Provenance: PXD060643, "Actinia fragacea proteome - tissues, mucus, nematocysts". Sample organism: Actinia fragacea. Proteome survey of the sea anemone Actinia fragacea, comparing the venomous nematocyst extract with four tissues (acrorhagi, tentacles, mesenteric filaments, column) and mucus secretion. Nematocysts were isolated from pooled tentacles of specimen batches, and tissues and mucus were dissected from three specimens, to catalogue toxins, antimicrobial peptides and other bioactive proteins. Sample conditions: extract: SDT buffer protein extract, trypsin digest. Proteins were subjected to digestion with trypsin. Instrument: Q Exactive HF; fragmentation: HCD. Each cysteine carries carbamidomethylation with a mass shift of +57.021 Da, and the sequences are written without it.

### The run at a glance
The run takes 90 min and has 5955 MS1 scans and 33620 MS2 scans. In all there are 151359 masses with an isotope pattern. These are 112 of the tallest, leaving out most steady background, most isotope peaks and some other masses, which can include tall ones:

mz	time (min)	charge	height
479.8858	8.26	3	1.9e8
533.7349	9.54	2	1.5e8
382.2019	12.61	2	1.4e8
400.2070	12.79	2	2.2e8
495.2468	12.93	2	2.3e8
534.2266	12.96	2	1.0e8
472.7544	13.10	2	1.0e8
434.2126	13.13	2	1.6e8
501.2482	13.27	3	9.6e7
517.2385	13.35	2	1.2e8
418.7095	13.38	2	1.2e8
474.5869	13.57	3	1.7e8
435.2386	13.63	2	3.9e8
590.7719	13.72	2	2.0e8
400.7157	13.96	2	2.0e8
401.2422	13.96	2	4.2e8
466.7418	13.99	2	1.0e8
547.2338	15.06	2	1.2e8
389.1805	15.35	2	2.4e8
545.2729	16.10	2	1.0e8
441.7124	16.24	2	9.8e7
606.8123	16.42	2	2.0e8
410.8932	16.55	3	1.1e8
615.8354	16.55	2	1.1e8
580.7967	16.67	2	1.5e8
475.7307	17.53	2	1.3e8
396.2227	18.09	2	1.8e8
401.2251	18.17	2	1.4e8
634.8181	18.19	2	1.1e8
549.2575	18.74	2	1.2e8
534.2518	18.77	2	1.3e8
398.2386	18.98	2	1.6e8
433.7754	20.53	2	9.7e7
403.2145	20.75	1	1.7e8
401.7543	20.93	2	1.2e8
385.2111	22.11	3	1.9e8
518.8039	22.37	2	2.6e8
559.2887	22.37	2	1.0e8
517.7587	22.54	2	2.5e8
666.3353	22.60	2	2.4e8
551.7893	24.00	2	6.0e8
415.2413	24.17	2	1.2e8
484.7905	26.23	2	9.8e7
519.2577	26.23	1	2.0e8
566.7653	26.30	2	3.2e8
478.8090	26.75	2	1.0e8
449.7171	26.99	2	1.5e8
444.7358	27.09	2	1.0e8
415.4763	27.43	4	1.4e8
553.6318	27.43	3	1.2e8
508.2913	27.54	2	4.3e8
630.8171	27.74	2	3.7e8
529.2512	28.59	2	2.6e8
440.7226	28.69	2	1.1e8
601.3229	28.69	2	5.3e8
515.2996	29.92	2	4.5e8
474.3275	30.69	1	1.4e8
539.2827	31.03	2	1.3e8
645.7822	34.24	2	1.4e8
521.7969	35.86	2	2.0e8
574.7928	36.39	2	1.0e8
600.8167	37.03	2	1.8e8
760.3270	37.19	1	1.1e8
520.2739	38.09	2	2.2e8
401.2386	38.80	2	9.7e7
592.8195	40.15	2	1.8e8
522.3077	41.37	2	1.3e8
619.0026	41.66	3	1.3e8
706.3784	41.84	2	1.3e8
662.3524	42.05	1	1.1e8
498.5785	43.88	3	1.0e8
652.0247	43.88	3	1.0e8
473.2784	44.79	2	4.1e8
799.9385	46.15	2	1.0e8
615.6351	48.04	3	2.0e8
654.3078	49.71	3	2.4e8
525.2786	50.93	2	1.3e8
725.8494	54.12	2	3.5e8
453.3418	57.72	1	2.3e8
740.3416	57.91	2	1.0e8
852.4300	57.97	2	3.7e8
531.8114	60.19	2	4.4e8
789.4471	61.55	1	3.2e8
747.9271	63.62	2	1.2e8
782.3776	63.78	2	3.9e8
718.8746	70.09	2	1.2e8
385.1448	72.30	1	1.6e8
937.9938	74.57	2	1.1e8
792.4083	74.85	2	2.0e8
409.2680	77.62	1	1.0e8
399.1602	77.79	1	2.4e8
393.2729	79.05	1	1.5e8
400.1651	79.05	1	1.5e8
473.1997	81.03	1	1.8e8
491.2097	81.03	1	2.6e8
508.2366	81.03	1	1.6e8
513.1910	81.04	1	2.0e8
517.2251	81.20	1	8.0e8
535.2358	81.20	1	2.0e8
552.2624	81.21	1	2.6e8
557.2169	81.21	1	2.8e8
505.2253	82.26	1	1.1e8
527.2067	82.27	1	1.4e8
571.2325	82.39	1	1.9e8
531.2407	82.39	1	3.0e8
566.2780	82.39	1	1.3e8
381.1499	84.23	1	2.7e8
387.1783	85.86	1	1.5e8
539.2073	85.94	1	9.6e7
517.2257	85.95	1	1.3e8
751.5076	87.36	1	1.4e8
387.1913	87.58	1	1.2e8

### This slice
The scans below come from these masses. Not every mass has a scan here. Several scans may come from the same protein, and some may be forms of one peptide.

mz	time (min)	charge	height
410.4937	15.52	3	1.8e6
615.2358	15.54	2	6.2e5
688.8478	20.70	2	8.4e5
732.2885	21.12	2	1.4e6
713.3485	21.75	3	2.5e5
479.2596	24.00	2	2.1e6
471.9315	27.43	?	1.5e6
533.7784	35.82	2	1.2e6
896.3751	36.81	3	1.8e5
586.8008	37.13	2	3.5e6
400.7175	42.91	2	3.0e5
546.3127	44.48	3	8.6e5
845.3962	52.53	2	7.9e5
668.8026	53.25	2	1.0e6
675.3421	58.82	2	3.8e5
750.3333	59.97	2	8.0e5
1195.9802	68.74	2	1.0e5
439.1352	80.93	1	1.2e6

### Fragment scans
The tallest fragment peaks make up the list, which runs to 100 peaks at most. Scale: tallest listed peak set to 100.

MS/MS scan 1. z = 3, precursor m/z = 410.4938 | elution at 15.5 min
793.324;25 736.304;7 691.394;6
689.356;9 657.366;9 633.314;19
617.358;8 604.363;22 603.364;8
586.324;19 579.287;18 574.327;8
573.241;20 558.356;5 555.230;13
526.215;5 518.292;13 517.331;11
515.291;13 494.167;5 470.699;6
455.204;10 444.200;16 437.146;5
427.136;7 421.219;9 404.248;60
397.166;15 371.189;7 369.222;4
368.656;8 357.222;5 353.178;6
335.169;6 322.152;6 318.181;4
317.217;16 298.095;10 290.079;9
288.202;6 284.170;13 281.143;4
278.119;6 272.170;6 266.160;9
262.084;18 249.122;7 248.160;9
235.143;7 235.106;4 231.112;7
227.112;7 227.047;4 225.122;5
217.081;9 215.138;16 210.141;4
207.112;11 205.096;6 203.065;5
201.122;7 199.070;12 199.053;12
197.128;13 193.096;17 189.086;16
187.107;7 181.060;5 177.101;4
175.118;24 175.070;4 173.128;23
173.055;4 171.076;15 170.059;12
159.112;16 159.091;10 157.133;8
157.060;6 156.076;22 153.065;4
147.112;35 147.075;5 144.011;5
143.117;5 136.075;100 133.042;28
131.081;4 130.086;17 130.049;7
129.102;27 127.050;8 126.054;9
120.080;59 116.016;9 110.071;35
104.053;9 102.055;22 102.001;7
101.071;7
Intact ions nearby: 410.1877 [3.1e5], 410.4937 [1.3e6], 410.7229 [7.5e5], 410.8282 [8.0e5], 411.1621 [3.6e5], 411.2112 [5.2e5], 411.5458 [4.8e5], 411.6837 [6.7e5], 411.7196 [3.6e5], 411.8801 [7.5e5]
What each peak is:
ion	m/z
y1	147.112
y2	284.170
y3	444.200
y4	573.241
y5	736.304
y5^2	368.656
y6	793.324
y6^2	397.166
y7^2	470.699
b2	290.079
b3	437.146
b4	494.167
y1-H2O	129.102
y1-NH3	130.086
y2-H2O	266.160
y4-H2O	555.230
y4-H2O^2	278.119
y8-H2O^2	526.215
a1	133.042
a2	262.084
internal ECH	427.136
immonium E	102.055
immonium H	110.071
immonium F	120.080
immonium Y	136.075
Hits: {"CEFGYECHK": "firm, 99%"}

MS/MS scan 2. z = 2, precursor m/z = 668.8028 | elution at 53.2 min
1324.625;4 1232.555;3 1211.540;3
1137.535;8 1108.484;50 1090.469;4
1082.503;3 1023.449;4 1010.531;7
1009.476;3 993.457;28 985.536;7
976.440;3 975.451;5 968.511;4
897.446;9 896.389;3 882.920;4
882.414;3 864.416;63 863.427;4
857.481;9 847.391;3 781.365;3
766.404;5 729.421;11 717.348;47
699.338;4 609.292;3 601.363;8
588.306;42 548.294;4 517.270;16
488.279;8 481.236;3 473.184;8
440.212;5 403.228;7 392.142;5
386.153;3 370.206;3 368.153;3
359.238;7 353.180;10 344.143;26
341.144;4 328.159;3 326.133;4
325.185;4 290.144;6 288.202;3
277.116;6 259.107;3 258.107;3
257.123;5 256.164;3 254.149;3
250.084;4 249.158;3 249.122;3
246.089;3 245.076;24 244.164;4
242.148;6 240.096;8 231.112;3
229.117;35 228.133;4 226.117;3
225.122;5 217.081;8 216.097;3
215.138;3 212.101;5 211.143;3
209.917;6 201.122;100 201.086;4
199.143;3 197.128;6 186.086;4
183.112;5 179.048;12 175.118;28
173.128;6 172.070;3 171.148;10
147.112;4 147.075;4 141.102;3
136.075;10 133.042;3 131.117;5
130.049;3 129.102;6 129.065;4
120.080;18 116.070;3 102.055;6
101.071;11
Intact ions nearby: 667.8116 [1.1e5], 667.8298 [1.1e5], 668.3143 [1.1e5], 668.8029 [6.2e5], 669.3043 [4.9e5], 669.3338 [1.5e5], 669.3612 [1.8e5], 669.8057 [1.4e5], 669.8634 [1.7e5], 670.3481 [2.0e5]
What each peak is:
ion	m/z
y1	175.118
y2	290.144
y3	403.228
y4	517.270
y5	588.306
y6	717.348
y7	864.416
y8	993.457
y9	1108.484
b2	229.117
b3	344.143
b4	473.184
y6-H2O	699.338
y7-NH3	847.391
y8-H2O	975.451
y8-NH3	976.440
y9-H2O	1090.469
b3-H2O	326.133
a2	201.122
internal AN	186.086
internal EA	201.086
internal DE-CO	217.081
internal NL	228.133
internal DE	245.076
internal EF-CO	249.122
internal EF-H2O	259.107
internal EF	277.116
internal DEF	392.142
immonium E	102.055
immonium F	120.080
Hits: {"DLDEFEANLDR": "firm, 99%"}

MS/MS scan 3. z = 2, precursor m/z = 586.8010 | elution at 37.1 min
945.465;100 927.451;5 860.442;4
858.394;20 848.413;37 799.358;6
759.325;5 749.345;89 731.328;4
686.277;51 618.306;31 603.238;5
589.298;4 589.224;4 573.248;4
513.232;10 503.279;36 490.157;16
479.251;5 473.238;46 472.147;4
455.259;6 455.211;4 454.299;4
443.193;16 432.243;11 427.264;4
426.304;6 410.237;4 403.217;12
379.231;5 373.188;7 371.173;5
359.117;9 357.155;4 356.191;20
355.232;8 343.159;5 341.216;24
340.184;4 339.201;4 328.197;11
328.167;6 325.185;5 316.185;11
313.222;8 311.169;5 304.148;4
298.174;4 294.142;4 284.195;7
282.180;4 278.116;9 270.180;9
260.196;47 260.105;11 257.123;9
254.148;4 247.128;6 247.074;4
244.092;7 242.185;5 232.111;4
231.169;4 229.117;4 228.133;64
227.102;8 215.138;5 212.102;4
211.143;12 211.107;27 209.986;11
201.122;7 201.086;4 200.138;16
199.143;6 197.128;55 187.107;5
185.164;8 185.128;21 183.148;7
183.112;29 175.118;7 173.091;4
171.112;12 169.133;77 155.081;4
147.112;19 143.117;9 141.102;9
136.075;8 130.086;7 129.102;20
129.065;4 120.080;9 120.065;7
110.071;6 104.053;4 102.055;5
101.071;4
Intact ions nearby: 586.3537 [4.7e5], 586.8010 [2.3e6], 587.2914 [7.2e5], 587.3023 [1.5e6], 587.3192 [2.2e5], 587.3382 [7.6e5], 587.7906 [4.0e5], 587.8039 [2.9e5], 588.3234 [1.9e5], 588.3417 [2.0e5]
What each peak is:
ion	m/z
y1	147.112
y2	260.196
y4	432.243
y5	503.279
y6	618.306
y7	749.345
y8	848.413
y9	945.465
y9^2	473.238
b2	228.133
b3	325.185
y1-H2O	129.102
y1-NH3	130.086
y2-H2O	242.185
y9-H2O	927.451
b2-NH3	211.107
a2	200.138
internal AG-CO	101.071
internal AG	129.065
internal PV-CO	169.133
internal PV	197.128
internal DI-CO	201.122
internal NP	212.102
internal DI	229.117
internal DAG	244.092
internal MD	247.074
internal NPV	311.169
internal PVM	328.167
internal DAGD	359.117
internal PVMD	443.193
immonium M	104.053
Hits: {"INPVMDAGDIK": "firm, 99%"}

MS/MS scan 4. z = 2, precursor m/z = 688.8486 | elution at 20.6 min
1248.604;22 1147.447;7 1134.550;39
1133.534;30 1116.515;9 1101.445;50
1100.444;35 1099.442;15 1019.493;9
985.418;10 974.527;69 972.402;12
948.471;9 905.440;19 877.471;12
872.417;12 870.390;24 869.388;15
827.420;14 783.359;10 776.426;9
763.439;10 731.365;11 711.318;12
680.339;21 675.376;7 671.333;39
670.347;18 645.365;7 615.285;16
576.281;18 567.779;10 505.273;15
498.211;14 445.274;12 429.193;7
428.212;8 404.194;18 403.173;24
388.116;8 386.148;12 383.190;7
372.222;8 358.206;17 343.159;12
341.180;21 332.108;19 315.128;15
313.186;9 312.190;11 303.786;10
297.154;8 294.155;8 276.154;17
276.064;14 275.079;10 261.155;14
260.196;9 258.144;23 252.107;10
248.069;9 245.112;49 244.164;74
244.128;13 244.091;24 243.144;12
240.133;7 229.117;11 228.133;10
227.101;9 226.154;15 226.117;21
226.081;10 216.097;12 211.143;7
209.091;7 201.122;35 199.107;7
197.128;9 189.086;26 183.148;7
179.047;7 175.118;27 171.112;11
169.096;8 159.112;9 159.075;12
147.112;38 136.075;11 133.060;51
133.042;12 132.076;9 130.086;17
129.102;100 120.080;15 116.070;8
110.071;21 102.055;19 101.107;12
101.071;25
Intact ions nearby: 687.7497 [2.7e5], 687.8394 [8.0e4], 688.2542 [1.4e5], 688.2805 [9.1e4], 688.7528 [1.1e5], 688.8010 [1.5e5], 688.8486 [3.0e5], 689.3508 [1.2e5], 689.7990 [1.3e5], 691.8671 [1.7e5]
What each peak is:
ion	m/z
y1	147.112
y2	244.164
y3	358.206
y4	505.273
y7	776.426
y8	877.471
y9	974.527
y10	1134.550
y10^2	567.779
y11	1248.604
b2	243.144
b3	403.173
b8	872.417
b9	1019.493
b10	1133.534
y1-H2O	129.102
y1-NH3	130.086
y2-H2O	226.154
y3-NH3	341.180
b2-NH3	226.117
b3-NH3	386.148
b10-NH3	1116.515
a1	101.107
precursor-NH3^2	680.339
immonium F	120.080
immonium C(cam)	133.042
Hits: {"KNCPTGTLFNPK": "firm, 99%"}

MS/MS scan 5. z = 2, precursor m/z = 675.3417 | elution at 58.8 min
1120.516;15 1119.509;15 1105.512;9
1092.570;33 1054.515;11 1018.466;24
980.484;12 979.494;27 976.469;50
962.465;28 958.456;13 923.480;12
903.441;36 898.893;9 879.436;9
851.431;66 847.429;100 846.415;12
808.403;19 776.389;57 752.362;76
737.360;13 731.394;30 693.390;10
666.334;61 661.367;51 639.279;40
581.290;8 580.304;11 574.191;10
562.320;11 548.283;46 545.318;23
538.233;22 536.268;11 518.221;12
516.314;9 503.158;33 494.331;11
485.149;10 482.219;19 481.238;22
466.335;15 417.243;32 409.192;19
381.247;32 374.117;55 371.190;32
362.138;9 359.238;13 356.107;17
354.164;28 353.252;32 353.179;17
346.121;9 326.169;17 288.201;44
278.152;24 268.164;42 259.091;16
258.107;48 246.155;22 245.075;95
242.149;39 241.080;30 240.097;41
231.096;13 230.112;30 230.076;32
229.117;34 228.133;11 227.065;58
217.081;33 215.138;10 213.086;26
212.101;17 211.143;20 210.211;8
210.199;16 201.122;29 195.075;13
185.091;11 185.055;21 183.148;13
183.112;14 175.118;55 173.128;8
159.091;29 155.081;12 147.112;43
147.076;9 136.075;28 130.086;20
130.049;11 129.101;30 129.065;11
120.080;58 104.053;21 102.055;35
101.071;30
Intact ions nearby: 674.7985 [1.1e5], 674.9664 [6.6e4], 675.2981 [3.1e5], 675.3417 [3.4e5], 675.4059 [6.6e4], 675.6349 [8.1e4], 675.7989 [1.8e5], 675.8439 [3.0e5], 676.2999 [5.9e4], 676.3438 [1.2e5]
What each peak is:
ion	m/z
y1	147.112
y2	278.152
y3	409.192
y4	538.233
y5	639.279
y6	752.362
y7	851.431
y8	979.494
y9	1092.570
b2	258.107
b3	371.190
y1-H2O	129.101
y1-NH3	130.086
y8-NH3	962.465
b2-H2O	240.097
b2-NH3	241.080
b3-H2O	353.179
b3-NH3	354.164
b4-H2O	481.238
b4-NH3	482.219
b5-H2O	580.304
b5-NH3	581.290
b6-H2O	693.390
b8-H2O	923.480
b9-H2O	1054.515
a1	101.071
a2	230.112
precursor-H2O^2	666.334
internal TEM	362.138
immonium E	102.055
immonium M	104.053
Hits: {"QELQVLTEMMK": "firm, 99%"}

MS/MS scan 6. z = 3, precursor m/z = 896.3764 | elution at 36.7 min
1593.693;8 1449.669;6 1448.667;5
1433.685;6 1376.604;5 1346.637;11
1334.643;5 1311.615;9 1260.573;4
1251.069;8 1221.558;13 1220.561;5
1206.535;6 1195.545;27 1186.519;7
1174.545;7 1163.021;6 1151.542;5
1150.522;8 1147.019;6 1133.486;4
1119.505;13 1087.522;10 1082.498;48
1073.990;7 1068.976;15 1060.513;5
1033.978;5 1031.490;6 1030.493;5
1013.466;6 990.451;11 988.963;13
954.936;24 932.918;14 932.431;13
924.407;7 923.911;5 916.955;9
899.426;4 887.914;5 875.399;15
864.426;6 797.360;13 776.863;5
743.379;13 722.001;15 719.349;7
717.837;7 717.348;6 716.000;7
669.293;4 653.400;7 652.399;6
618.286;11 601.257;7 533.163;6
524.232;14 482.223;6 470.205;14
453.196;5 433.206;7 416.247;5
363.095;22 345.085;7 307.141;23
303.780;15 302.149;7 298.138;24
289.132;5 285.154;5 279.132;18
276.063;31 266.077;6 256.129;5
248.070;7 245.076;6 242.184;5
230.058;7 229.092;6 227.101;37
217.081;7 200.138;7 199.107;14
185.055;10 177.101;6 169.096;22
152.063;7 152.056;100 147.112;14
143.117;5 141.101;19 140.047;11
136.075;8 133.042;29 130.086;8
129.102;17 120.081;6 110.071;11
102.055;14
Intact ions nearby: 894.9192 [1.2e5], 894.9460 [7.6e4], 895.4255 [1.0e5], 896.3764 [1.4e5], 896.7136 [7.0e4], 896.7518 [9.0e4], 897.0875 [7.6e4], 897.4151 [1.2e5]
What each peak is:
ion	m/z
y1	147.112
y2	307.141
y3	470.205
y7	899.426
y8	1013.466
y9	1150.522
y11	1346.637
y12	1433.685
y12^2	717.348
y13	1593.693
y13^2	797.360
y15^2	875.399
y16^2	932.431
y17^2	988.963
y18^2	1068.976
y19^2	1119.505
y20^2	1163.021
y21^2	1206.535
b2	276.063
b3	363.095
y1-H2O	129.102
y1-NH3	130.086
y2-H2O	289.132
y9-NH3	1133.486
y16-NH3^2	923.911
b3-H2O	345.085
b5-H2O	533.163
a1	133.042
a2	248.070
internal ING	285.154
immonium H	110.071
immonium Y	136.075
y16-NH3^2 13C	924.407
Hits: {"CDSSTCINGVCSPVHNTNTLYCK": "firm, 99%"}

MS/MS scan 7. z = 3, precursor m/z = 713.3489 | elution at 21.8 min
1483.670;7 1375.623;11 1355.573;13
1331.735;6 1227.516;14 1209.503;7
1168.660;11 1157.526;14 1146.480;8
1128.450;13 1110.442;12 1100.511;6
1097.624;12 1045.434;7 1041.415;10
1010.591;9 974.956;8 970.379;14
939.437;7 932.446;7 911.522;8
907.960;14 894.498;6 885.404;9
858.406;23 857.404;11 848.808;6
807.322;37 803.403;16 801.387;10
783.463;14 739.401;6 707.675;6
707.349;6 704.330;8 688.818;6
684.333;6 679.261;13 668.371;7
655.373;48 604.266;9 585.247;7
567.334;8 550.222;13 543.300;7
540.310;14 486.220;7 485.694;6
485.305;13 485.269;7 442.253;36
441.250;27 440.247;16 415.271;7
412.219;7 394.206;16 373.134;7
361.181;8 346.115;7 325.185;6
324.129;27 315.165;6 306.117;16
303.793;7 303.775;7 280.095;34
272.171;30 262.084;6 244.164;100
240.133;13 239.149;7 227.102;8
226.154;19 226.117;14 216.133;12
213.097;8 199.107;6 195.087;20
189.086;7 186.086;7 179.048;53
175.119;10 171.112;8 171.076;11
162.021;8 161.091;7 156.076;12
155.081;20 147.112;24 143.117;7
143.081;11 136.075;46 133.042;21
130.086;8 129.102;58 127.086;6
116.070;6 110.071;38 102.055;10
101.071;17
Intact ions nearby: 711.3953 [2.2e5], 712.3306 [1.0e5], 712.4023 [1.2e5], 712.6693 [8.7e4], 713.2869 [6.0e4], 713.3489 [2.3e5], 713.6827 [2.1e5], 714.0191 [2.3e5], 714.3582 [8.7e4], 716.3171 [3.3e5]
What each peak is:
ion	m/z
y1	147.112
y2	244.164
y7	655.373
y8	783.463
y9	911.522
y10	1010.591
y11	1097.624
y12	1168.660
y13	1331.735
y17^2	907.960
b2	195.087
b3	324.129
b5	550.222
b6	679.261
b7	807.322
b8	970.379
b8^2	485.694
b9	1041.415
b10	1128.450
b11	1227.516
b12	1355.573
b13	1483.670
y1-H2O	129.102
y1-NH3	130.086
y2-H2O	226.154
y6-H2O	540.310
y9-NH3	894.498
b3-H2O	306.117
b10-H2O	1110.442
b11-H2O	1209.503
b18-NH3^2	939.437
precursor-H2O^3	707.349
precursor-NH3^3	707.675
internal PG-CO	127.086
internal PG	155.081
internal EP-CO	199.107
internal PGA	226.117
internal EP	227.102
internal SVQ	315.165
internal PGASV	412.219
immonium Q	101.071
immonium E	102.055
immonium H	110.071
immonium Y	136.075
Hits: {"HGEPEEQYASVQKPGASVPK": "good, 90%"}

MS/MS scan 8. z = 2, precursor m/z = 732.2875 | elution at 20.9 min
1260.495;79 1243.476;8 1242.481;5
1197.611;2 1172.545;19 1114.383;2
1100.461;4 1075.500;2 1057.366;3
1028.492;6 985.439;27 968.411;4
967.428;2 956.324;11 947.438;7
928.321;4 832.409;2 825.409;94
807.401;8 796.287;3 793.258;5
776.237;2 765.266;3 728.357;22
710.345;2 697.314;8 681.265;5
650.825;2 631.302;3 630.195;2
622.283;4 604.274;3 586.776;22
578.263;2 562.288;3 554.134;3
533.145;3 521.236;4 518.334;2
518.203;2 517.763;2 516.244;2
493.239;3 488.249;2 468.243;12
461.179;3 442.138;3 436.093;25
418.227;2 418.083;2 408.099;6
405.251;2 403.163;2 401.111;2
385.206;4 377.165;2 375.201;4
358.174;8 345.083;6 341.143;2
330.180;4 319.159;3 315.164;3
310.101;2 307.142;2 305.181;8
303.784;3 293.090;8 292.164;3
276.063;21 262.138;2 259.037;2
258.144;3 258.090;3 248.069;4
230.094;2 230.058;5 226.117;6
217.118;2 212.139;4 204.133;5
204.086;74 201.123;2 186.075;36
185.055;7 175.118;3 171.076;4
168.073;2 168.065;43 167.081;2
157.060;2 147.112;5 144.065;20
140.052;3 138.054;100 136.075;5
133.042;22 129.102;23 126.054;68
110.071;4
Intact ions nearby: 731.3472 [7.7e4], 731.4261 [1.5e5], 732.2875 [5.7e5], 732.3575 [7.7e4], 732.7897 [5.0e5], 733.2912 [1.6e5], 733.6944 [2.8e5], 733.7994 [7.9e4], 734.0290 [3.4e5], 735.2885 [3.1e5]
What each peak is:
ion	m/z
y1	147.112
y2	204.133
y3	305.181
y4	468.243
y5	631.302
y6	728.357
y7	825.409
y8	985.439
y9	1100.461
b2	276.063
b3	436.093
b4	533.145
b5	630.195
b6	793.258
b7	956.324
b8	1057.366
b9	1114.383
y1-H2O	129.102
y6-H2O	710.345
y7-H2O	807.401
y8-H2O	967.428
y8-NH3	968.411
b3-H2O	418.083
a1	133.042
a2	248.069
a3	408.099
a6	765.266
a7	928.321
ox HexNAc fragment	138.054
ox HexNAc fragment	144.065
ox HexNAc-2H2O	168.065
ox HexNAc-H2O	186.075
ox HexNAc	204.086
Y0	1260.495
internal CP-CO	230.094
internal CP	258.090
internal PPY	358.174
internal CPPY	518.203
internal PPYY	521.236
internal PPYYT	622.283
immonium Y	136.075
Hits: {"CDCPPYYT[+203.0794]GK": "good, 90%"}

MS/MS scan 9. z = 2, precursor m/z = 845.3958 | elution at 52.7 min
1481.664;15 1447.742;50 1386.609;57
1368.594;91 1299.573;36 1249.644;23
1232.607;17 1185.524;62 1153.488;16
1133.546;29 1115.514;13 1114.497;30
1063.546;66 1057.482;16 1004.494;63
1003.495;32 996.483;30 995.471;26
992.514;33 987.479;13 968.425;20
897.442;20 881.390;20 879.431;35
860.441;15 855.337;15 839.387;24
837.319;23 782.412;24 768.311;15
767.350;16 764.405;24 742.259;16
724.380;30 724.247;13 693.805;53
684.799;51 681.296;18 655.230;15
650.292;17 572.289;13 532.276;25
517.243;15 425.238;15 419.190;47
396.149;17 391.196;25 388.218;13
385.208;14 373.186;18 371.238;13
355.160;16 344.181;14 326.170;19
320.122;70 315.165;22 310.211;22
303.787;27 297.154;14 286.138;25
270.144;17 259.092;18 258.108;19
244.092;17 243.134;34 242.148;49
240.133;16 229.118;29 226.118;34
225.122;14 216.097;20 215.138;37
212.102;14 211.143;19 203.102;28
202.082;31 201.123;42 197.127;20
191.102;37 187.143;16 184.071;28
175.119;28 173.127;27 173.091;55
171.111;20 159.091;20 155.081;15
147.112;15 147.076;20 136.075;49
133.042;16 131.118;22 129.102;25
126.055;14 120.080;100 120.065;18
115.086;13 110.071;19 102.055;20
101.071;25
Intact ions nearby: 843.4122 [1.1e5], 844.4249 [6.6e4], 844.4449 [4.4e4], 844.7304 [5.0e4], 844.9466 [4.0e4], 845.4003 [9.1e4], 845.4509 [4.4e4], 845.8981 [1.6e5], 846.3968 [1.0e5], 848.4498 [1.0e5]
What each peak is:
ion	m/z
y1	120.065
y2	191.102
b3	320.122
b4	419.190
b5	532.276
b7	782.412
b8	897.442
b9	1057.482
b10	1114.497
b11	1185.524
b12	1299.573
b12^2	650.292
b13	1386.609
b13^2	693.805
y1-H2O	102.055
y2-H2O	173.091
b7-H2O	764.405
b8-H2O	879.431
b13-H2O	1368.594
b13-H2O^2	684.799
b14-H2O	1481.664
a4	391.196
internal NSI-H2O	297.154
internal NSI	315.165
immonium H	110.071
immonium F	120.080
immonium C(cam)	133.042
Hits: {"GDFVILHDCGANSIAT": "firm, 99%"}

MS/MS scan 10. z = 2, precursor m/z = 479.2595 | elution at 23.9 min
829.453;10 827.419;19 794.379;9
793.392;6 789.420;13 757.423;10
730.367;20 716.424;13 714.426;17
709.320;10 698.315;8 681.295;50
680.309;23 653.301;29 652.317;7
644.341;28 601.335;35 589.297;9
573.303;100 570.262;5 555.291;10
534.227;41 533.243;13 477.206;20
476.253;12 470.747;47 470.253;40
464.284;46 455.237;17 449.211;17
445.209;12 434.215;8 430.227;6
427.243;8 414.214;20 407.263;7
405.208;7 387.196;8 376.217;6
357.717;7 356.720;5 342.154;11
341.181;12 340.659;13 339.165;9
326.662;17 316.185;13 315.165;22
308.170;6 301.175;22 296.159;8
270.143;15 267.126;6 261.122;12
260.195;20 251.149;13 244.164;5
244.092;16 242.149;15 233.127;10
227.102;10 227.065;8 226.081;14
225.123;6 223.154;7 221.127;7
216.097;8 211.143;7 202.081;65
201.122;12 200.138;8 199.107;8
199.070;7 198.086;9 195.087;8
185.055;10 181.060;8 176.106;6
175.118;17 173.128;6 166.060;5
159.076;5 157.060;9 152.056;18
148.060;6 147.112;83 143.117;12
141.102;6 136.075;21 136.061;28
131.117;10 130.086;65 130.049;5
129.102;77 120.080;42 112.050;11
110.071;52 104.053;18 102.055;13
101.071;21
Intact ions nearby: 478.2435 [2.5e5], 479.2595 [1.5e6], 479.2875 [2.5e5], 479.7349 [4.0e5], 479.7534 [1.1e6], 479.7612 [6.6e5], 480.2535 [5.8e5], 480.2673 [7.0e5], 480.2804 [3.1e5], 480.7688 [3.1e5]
What each peak is:
ion	m/z
y1	147.112
y2	260.195
y3	407.263
y4	464.284
y5^2	301.175
y6	714.426
y6^2	357.717
y7	829.453
b2	244.092
b6	698.315
y1-H2O	129.102
y1-NH3	130.086
b2-H2O	226.081
b2-NH3	227.065
b3-H2O	339.165
b4-NH3	477.206
b5-H2O	533.243
b5-NH3	534.227
b5-H2O^2	267.126
b6-H2O	680.309
b6-NH3	681.295
b6-H2O^2	340.659
b7-H2O	793.392
b7-NH3	794.379
a1	101.071
a2	216.097
precursor-H2O^2	470.253
precursor-NH3^2	470.747
internal HG	195.087
internal LH-CO	223.154
internal LH	251.149
internal LHG	308.170
internal HGF	342.154
internal LHGF	455.237
immonium H	110.071
immonium F	120.080
Hits: {"QDLHGFIK": "firm, 99%"}

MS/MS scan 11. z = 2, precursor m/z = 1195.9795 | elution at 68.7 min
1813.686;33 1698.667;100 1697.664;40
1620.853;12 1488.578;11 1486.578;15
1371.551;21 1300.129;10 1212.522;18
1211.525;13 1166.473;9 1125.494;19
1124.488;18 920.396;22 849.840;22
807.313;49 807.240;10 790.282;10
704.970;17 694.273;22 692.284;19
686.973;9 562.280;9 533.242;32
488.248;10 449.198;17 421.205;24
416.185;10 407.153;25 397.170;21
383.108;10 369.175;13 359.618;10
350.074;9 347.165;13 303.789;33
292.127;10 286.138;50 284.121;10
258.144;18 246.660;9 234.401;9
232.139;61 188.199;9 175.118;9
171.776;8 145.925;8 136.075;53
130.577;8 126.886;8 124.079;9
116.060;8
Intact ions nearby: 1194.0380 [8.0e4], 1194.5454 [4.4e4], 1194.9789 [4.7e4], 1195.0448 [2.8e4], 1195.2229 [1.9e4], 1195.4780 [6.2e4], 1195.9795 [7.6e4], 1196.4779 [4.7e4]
What each peak is:
ion	m/z
y1	175.118
y2	232.139
y3	347.165
y4	533.242
y6	807.313
y7	920.396
y9	1124.488
y10	1211.525
y11	1371.551
y12	1486.578
y14	1697.664
b3	286.138
b4	449.198
b6	692.284
y6-NH3	790.282
a3	258.144
a4	421.205
internal YQ	292.127
internal YQD	407.153
immonium Y	136.075
y9 13C	1125.494
y10 13C	1212.522
y14 13C	1698.667
Hits: {"N[+0.9840]GLYQDPNDCSGFINCWDGR with an M+2 precursor": "good, 90%"}

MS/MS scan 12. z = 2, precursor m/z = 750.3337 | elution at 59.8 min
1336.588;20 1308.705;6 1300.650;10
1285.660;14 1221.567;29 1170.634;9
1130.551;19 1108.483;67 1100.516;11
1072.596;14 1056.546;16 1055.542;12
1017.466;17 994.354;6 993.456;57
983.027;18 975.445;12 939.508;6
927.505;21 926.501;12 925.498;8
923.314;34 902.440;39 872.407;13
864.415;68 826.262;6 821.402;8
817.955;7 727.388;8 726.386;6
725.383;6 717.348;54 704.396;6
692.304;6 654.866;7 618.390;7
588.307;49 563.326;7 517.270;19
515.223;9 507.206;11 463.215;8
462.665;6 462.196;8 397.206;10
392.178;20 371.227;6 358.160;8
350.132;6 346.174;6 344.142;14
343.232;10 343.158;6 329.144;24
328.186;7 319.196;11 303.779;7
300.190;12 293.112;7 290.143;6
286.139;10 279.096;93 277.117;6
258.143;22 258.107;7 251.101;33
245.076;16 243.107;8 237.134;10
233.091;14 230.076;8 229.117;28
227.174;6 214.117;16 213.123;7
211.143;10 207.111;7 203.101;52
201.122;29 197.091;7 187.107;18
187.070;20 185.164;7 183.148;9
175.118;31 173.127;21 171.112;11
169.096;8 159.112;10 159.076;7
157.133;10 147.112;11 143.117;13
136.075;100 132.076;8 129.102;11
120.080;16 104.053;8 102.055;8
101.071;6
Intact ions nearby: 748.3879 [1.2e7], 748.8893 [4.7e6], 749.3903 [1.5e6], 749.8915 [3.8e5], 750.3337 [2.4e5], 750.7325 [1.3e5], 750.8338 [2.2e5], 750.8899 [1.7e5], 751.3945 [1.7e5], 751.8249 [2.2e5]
Against scan 2, this peptide measures about 163.06 Da heavier. The peaks in common include that scan's y1, y2, y4, y5, y6, y7, y8 and y9. Shifted by that mass: that scan's b2 to 392.178 (b3 here), b3 to 507.206 (b4 here).
What each peak is:
ion	m/z
y1	175.118
y2	290.143
y4	517.270
y5	588.307
y6	717.348
y7	864.415
y8	993.456
y9	1108.483
y10	1221.567
y11	1336.588
b2	279.096
b3	392.178
b4	507.206
y8-H2O	975.445
a2	251.101
internal DL-CO	201.122
internal DL	229.117
internal DE	245.076
internal EF	277.117
internal NLD	343.158
internal DLD	344.142
internal LDE	358.160
internal FEAN	462.196
immonium E	102.055
immonium F	120.080
immonium Y	136.075
Hits: {"YDLDEFEANLDR": "firm, 99%"}

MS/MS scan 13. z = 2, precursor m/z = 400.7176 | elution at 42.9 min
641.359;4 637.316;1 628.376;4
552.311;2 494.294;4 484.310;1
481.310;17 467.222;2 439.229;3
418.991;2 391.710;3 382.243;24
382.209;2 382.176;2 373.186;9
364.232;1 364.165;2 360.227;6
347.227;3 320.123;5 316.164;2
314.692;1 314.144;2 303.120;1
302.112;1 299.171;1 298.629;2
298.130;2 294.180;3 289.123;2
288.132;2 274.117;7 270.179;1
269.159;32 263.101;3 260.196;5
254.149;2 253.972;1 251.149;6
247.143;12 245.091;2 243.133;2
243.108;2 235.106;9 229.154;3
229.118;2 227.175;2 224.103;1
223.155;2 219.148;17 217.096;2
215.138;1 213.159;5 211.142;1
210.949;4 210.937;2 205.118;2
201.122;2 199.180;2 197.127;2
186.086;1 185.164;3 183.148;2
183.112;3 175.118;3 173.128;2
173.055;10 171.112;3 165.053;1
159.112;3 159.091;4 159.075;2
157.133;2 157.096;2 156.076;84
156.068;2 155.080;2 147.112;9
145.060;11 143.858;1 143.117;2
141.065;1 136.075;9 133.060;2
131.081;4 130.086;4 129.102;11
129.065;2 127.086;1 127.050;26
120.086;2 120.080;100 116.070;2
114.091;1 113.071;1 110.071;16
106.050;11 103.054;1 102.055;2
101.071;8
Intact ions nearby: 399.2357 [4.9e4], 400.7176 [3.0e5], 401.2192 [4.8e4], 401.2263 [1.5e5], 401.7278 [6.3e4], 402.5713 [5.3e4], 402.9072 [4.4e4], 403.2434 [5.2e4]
What each peak is:
ion	m/z
y1	156.076
y2	269.159
y3	382.243
y4	481.310
y5	628.376
y5^2	314.692
b2	173.055
b3	320.123
y2-H2O	251.149
y3-H2O	364.232
b3-H2O	302.112
a2	145.060
precursor-H2O^2	391.710
internal VI-CO	185.164
internal IL-CO	199.180
internal VI	213.159
internal FV-CO	219.148
internal IL	227.175
internal DF-CO	235.106
internal FV	247.143
internal DF	263.101
internal FVI	360.227
immonium H	110.071
immonium F	120.080
Hits: {"GDFVILH": "good, 95%"}

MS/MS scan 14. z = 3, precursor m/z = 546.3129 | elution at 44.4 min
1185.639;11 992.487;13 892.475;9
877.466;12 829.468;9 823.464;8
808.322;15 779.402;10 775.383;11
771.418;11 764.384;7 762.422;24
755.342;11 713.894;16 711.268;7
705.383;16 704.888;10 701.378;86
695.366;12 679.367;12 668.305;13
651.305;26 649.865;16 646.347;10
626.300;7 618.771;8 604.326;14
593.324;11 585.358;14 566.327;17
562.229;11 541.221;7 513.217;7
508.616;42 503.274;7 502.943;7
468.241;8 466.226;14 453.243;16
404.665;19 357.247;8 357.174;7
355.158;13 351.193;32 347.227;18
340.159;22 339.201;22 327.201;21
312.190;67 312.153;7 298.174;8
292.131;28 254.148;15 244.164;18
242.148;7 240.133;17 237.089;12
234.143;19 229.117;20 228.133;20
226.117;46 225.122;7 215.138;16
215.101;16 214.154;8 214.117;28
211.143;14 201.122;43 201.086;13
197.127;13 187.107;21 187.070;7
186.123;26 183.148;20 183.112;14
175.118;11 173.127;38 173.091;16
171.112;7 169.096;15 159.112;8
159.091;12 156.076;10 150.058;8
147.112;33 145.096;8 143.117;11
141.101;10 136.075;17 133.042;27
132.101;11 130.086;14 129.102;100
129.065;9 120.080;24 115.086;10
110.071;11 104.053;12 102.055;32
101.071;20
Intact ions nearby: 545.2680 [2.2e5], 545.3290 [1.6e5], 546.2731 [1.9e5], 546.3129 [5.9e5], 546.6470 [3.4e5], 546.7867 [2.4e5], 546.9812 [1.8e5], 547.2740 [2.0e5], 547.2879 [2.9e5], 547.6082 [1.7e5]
What each peak is:
ion	m/z
y1	147.112
y2	234.143
y3	347.227
y6	604.326
y7	701.378
y7^2	351.193
y8	829.468
y11	1185.639
y11^2	593.324
y12^2	649.865
y13^2	713.894
y14^2	762.422
y14^3	508.616
b2	211.143
b3	339.201
b5	566.327
y1-H2O	129.102
y1-NH3	130.086
y13-H2O^2	704.888
y13-NH3^2	705.383
a2	183.148
internal PAA	240.133
internal PAAD	355.158
internal NLE	357.174
internal PQIN	453.243
internal PAADL	468.241
internal PQINLE	695.366
immonium Q	101.071
immonium E	102.055
Hits: {"LPQINLEKPAADLSK": "firm, 99%"}

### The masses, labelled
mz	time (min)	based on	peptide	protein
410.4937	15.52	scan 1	CEFGYECHK	Neurogenic locus Notch protein-like (A0A6P8II06)
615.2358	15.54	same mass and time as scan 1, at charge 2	CEFGYECHK	Neurogenic locus Notch protein-like (A0A6P8II06)
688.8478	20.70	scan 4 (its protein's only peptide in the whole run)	KNCPTGTLFNPK	Chitin-binding domain protein cbd-1-like (A0A6P8J5N5) (rests on one peptide)
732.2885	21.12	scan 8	CDCPPYYT[+203.0794]GK	Neurogenic locus Notch protein-like (A0A6P8II06)
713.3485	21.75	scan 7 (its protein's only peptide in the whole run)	HGEPEEQYASVQKPGASVPK	Uncharacterized protein LOC116304196 (A0A6P8IS77) (rests on one peptide)
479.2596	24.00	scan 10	QDLHGFIK	Complement component 1 Q subcomponent-binding protein, mitochondrial-like (A0A6P8H4V5)
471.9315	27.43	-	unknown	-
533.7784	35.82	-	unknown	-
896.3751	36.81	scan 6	CDSSTCINGVCSPVHNTNTLYCK	Neurogenic locus Notch protein-like (A0A6P8II06)
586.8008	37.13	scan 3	INPVMDAGDIK	Uncharacterized protein LOC116295159 (A0A6P8HTM5)
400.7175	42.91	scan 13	GDFVILH	Uncharacterized protein LOC116295159 (A0A6P8HTM5)
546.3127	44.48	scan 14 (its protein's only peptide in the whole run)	LPQINLEKPAADLSK	Protein PTHB1-like (A0A6P8HB92) (rests on one peptide)
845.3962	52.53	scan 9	GDFVILHDCGANSIAT	Uncharacterized protein LOC116295159 (A0A6P8HTM5)
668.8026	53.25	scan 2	DLDEFEANLDR	Uncharacterized protein LOC116295159 (A0A6P8HTM5)
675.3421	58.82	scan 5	QELQVLTEMMK	Uncharacterized protein LOC116295159 (A0A6P8HTM5)
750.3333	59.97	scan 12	YDLDEFEANLDR	Uncharacterized protein LOC116295159 (A0A6P8HTM5)
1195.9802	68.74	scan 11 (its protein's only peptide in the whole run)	N[+0.9840]GLYQDPNDCSGFINCWDGR with an M+2 precursor	Chitin-binding domain protein cbd-1-like (A0A6P8J5N5) (rests on one peptide)
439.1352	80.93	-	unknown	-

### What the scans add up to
- Scans 1, 6 and 8: 3 peptides of Neurogenic locus Notch protein-like (LOC116301281, A0A6P8II06, Actinia tenebrosa). These scans cover residues 184-193, 265-287 and 377-385 of its 532 residues.
- Scans 2, 3, 5, 9, 12 and 13: 6 peptides of Uncharacterized protein LOC116295159 (LOC116295159, A0A6P8HTM5, Actinia tenebrosa). These scans cover residues 39-50, 133-143, 156-166 and 385-400 of its 445 residues.
- Scans 4 and 11: 2 peptides of Chitin-binding domain protein cbd-1-like (LOC116308686, A0A6P8J5N5, Actinia tenebrosa). These scans cover residues 48-67 and 126-137 of its 159 residues.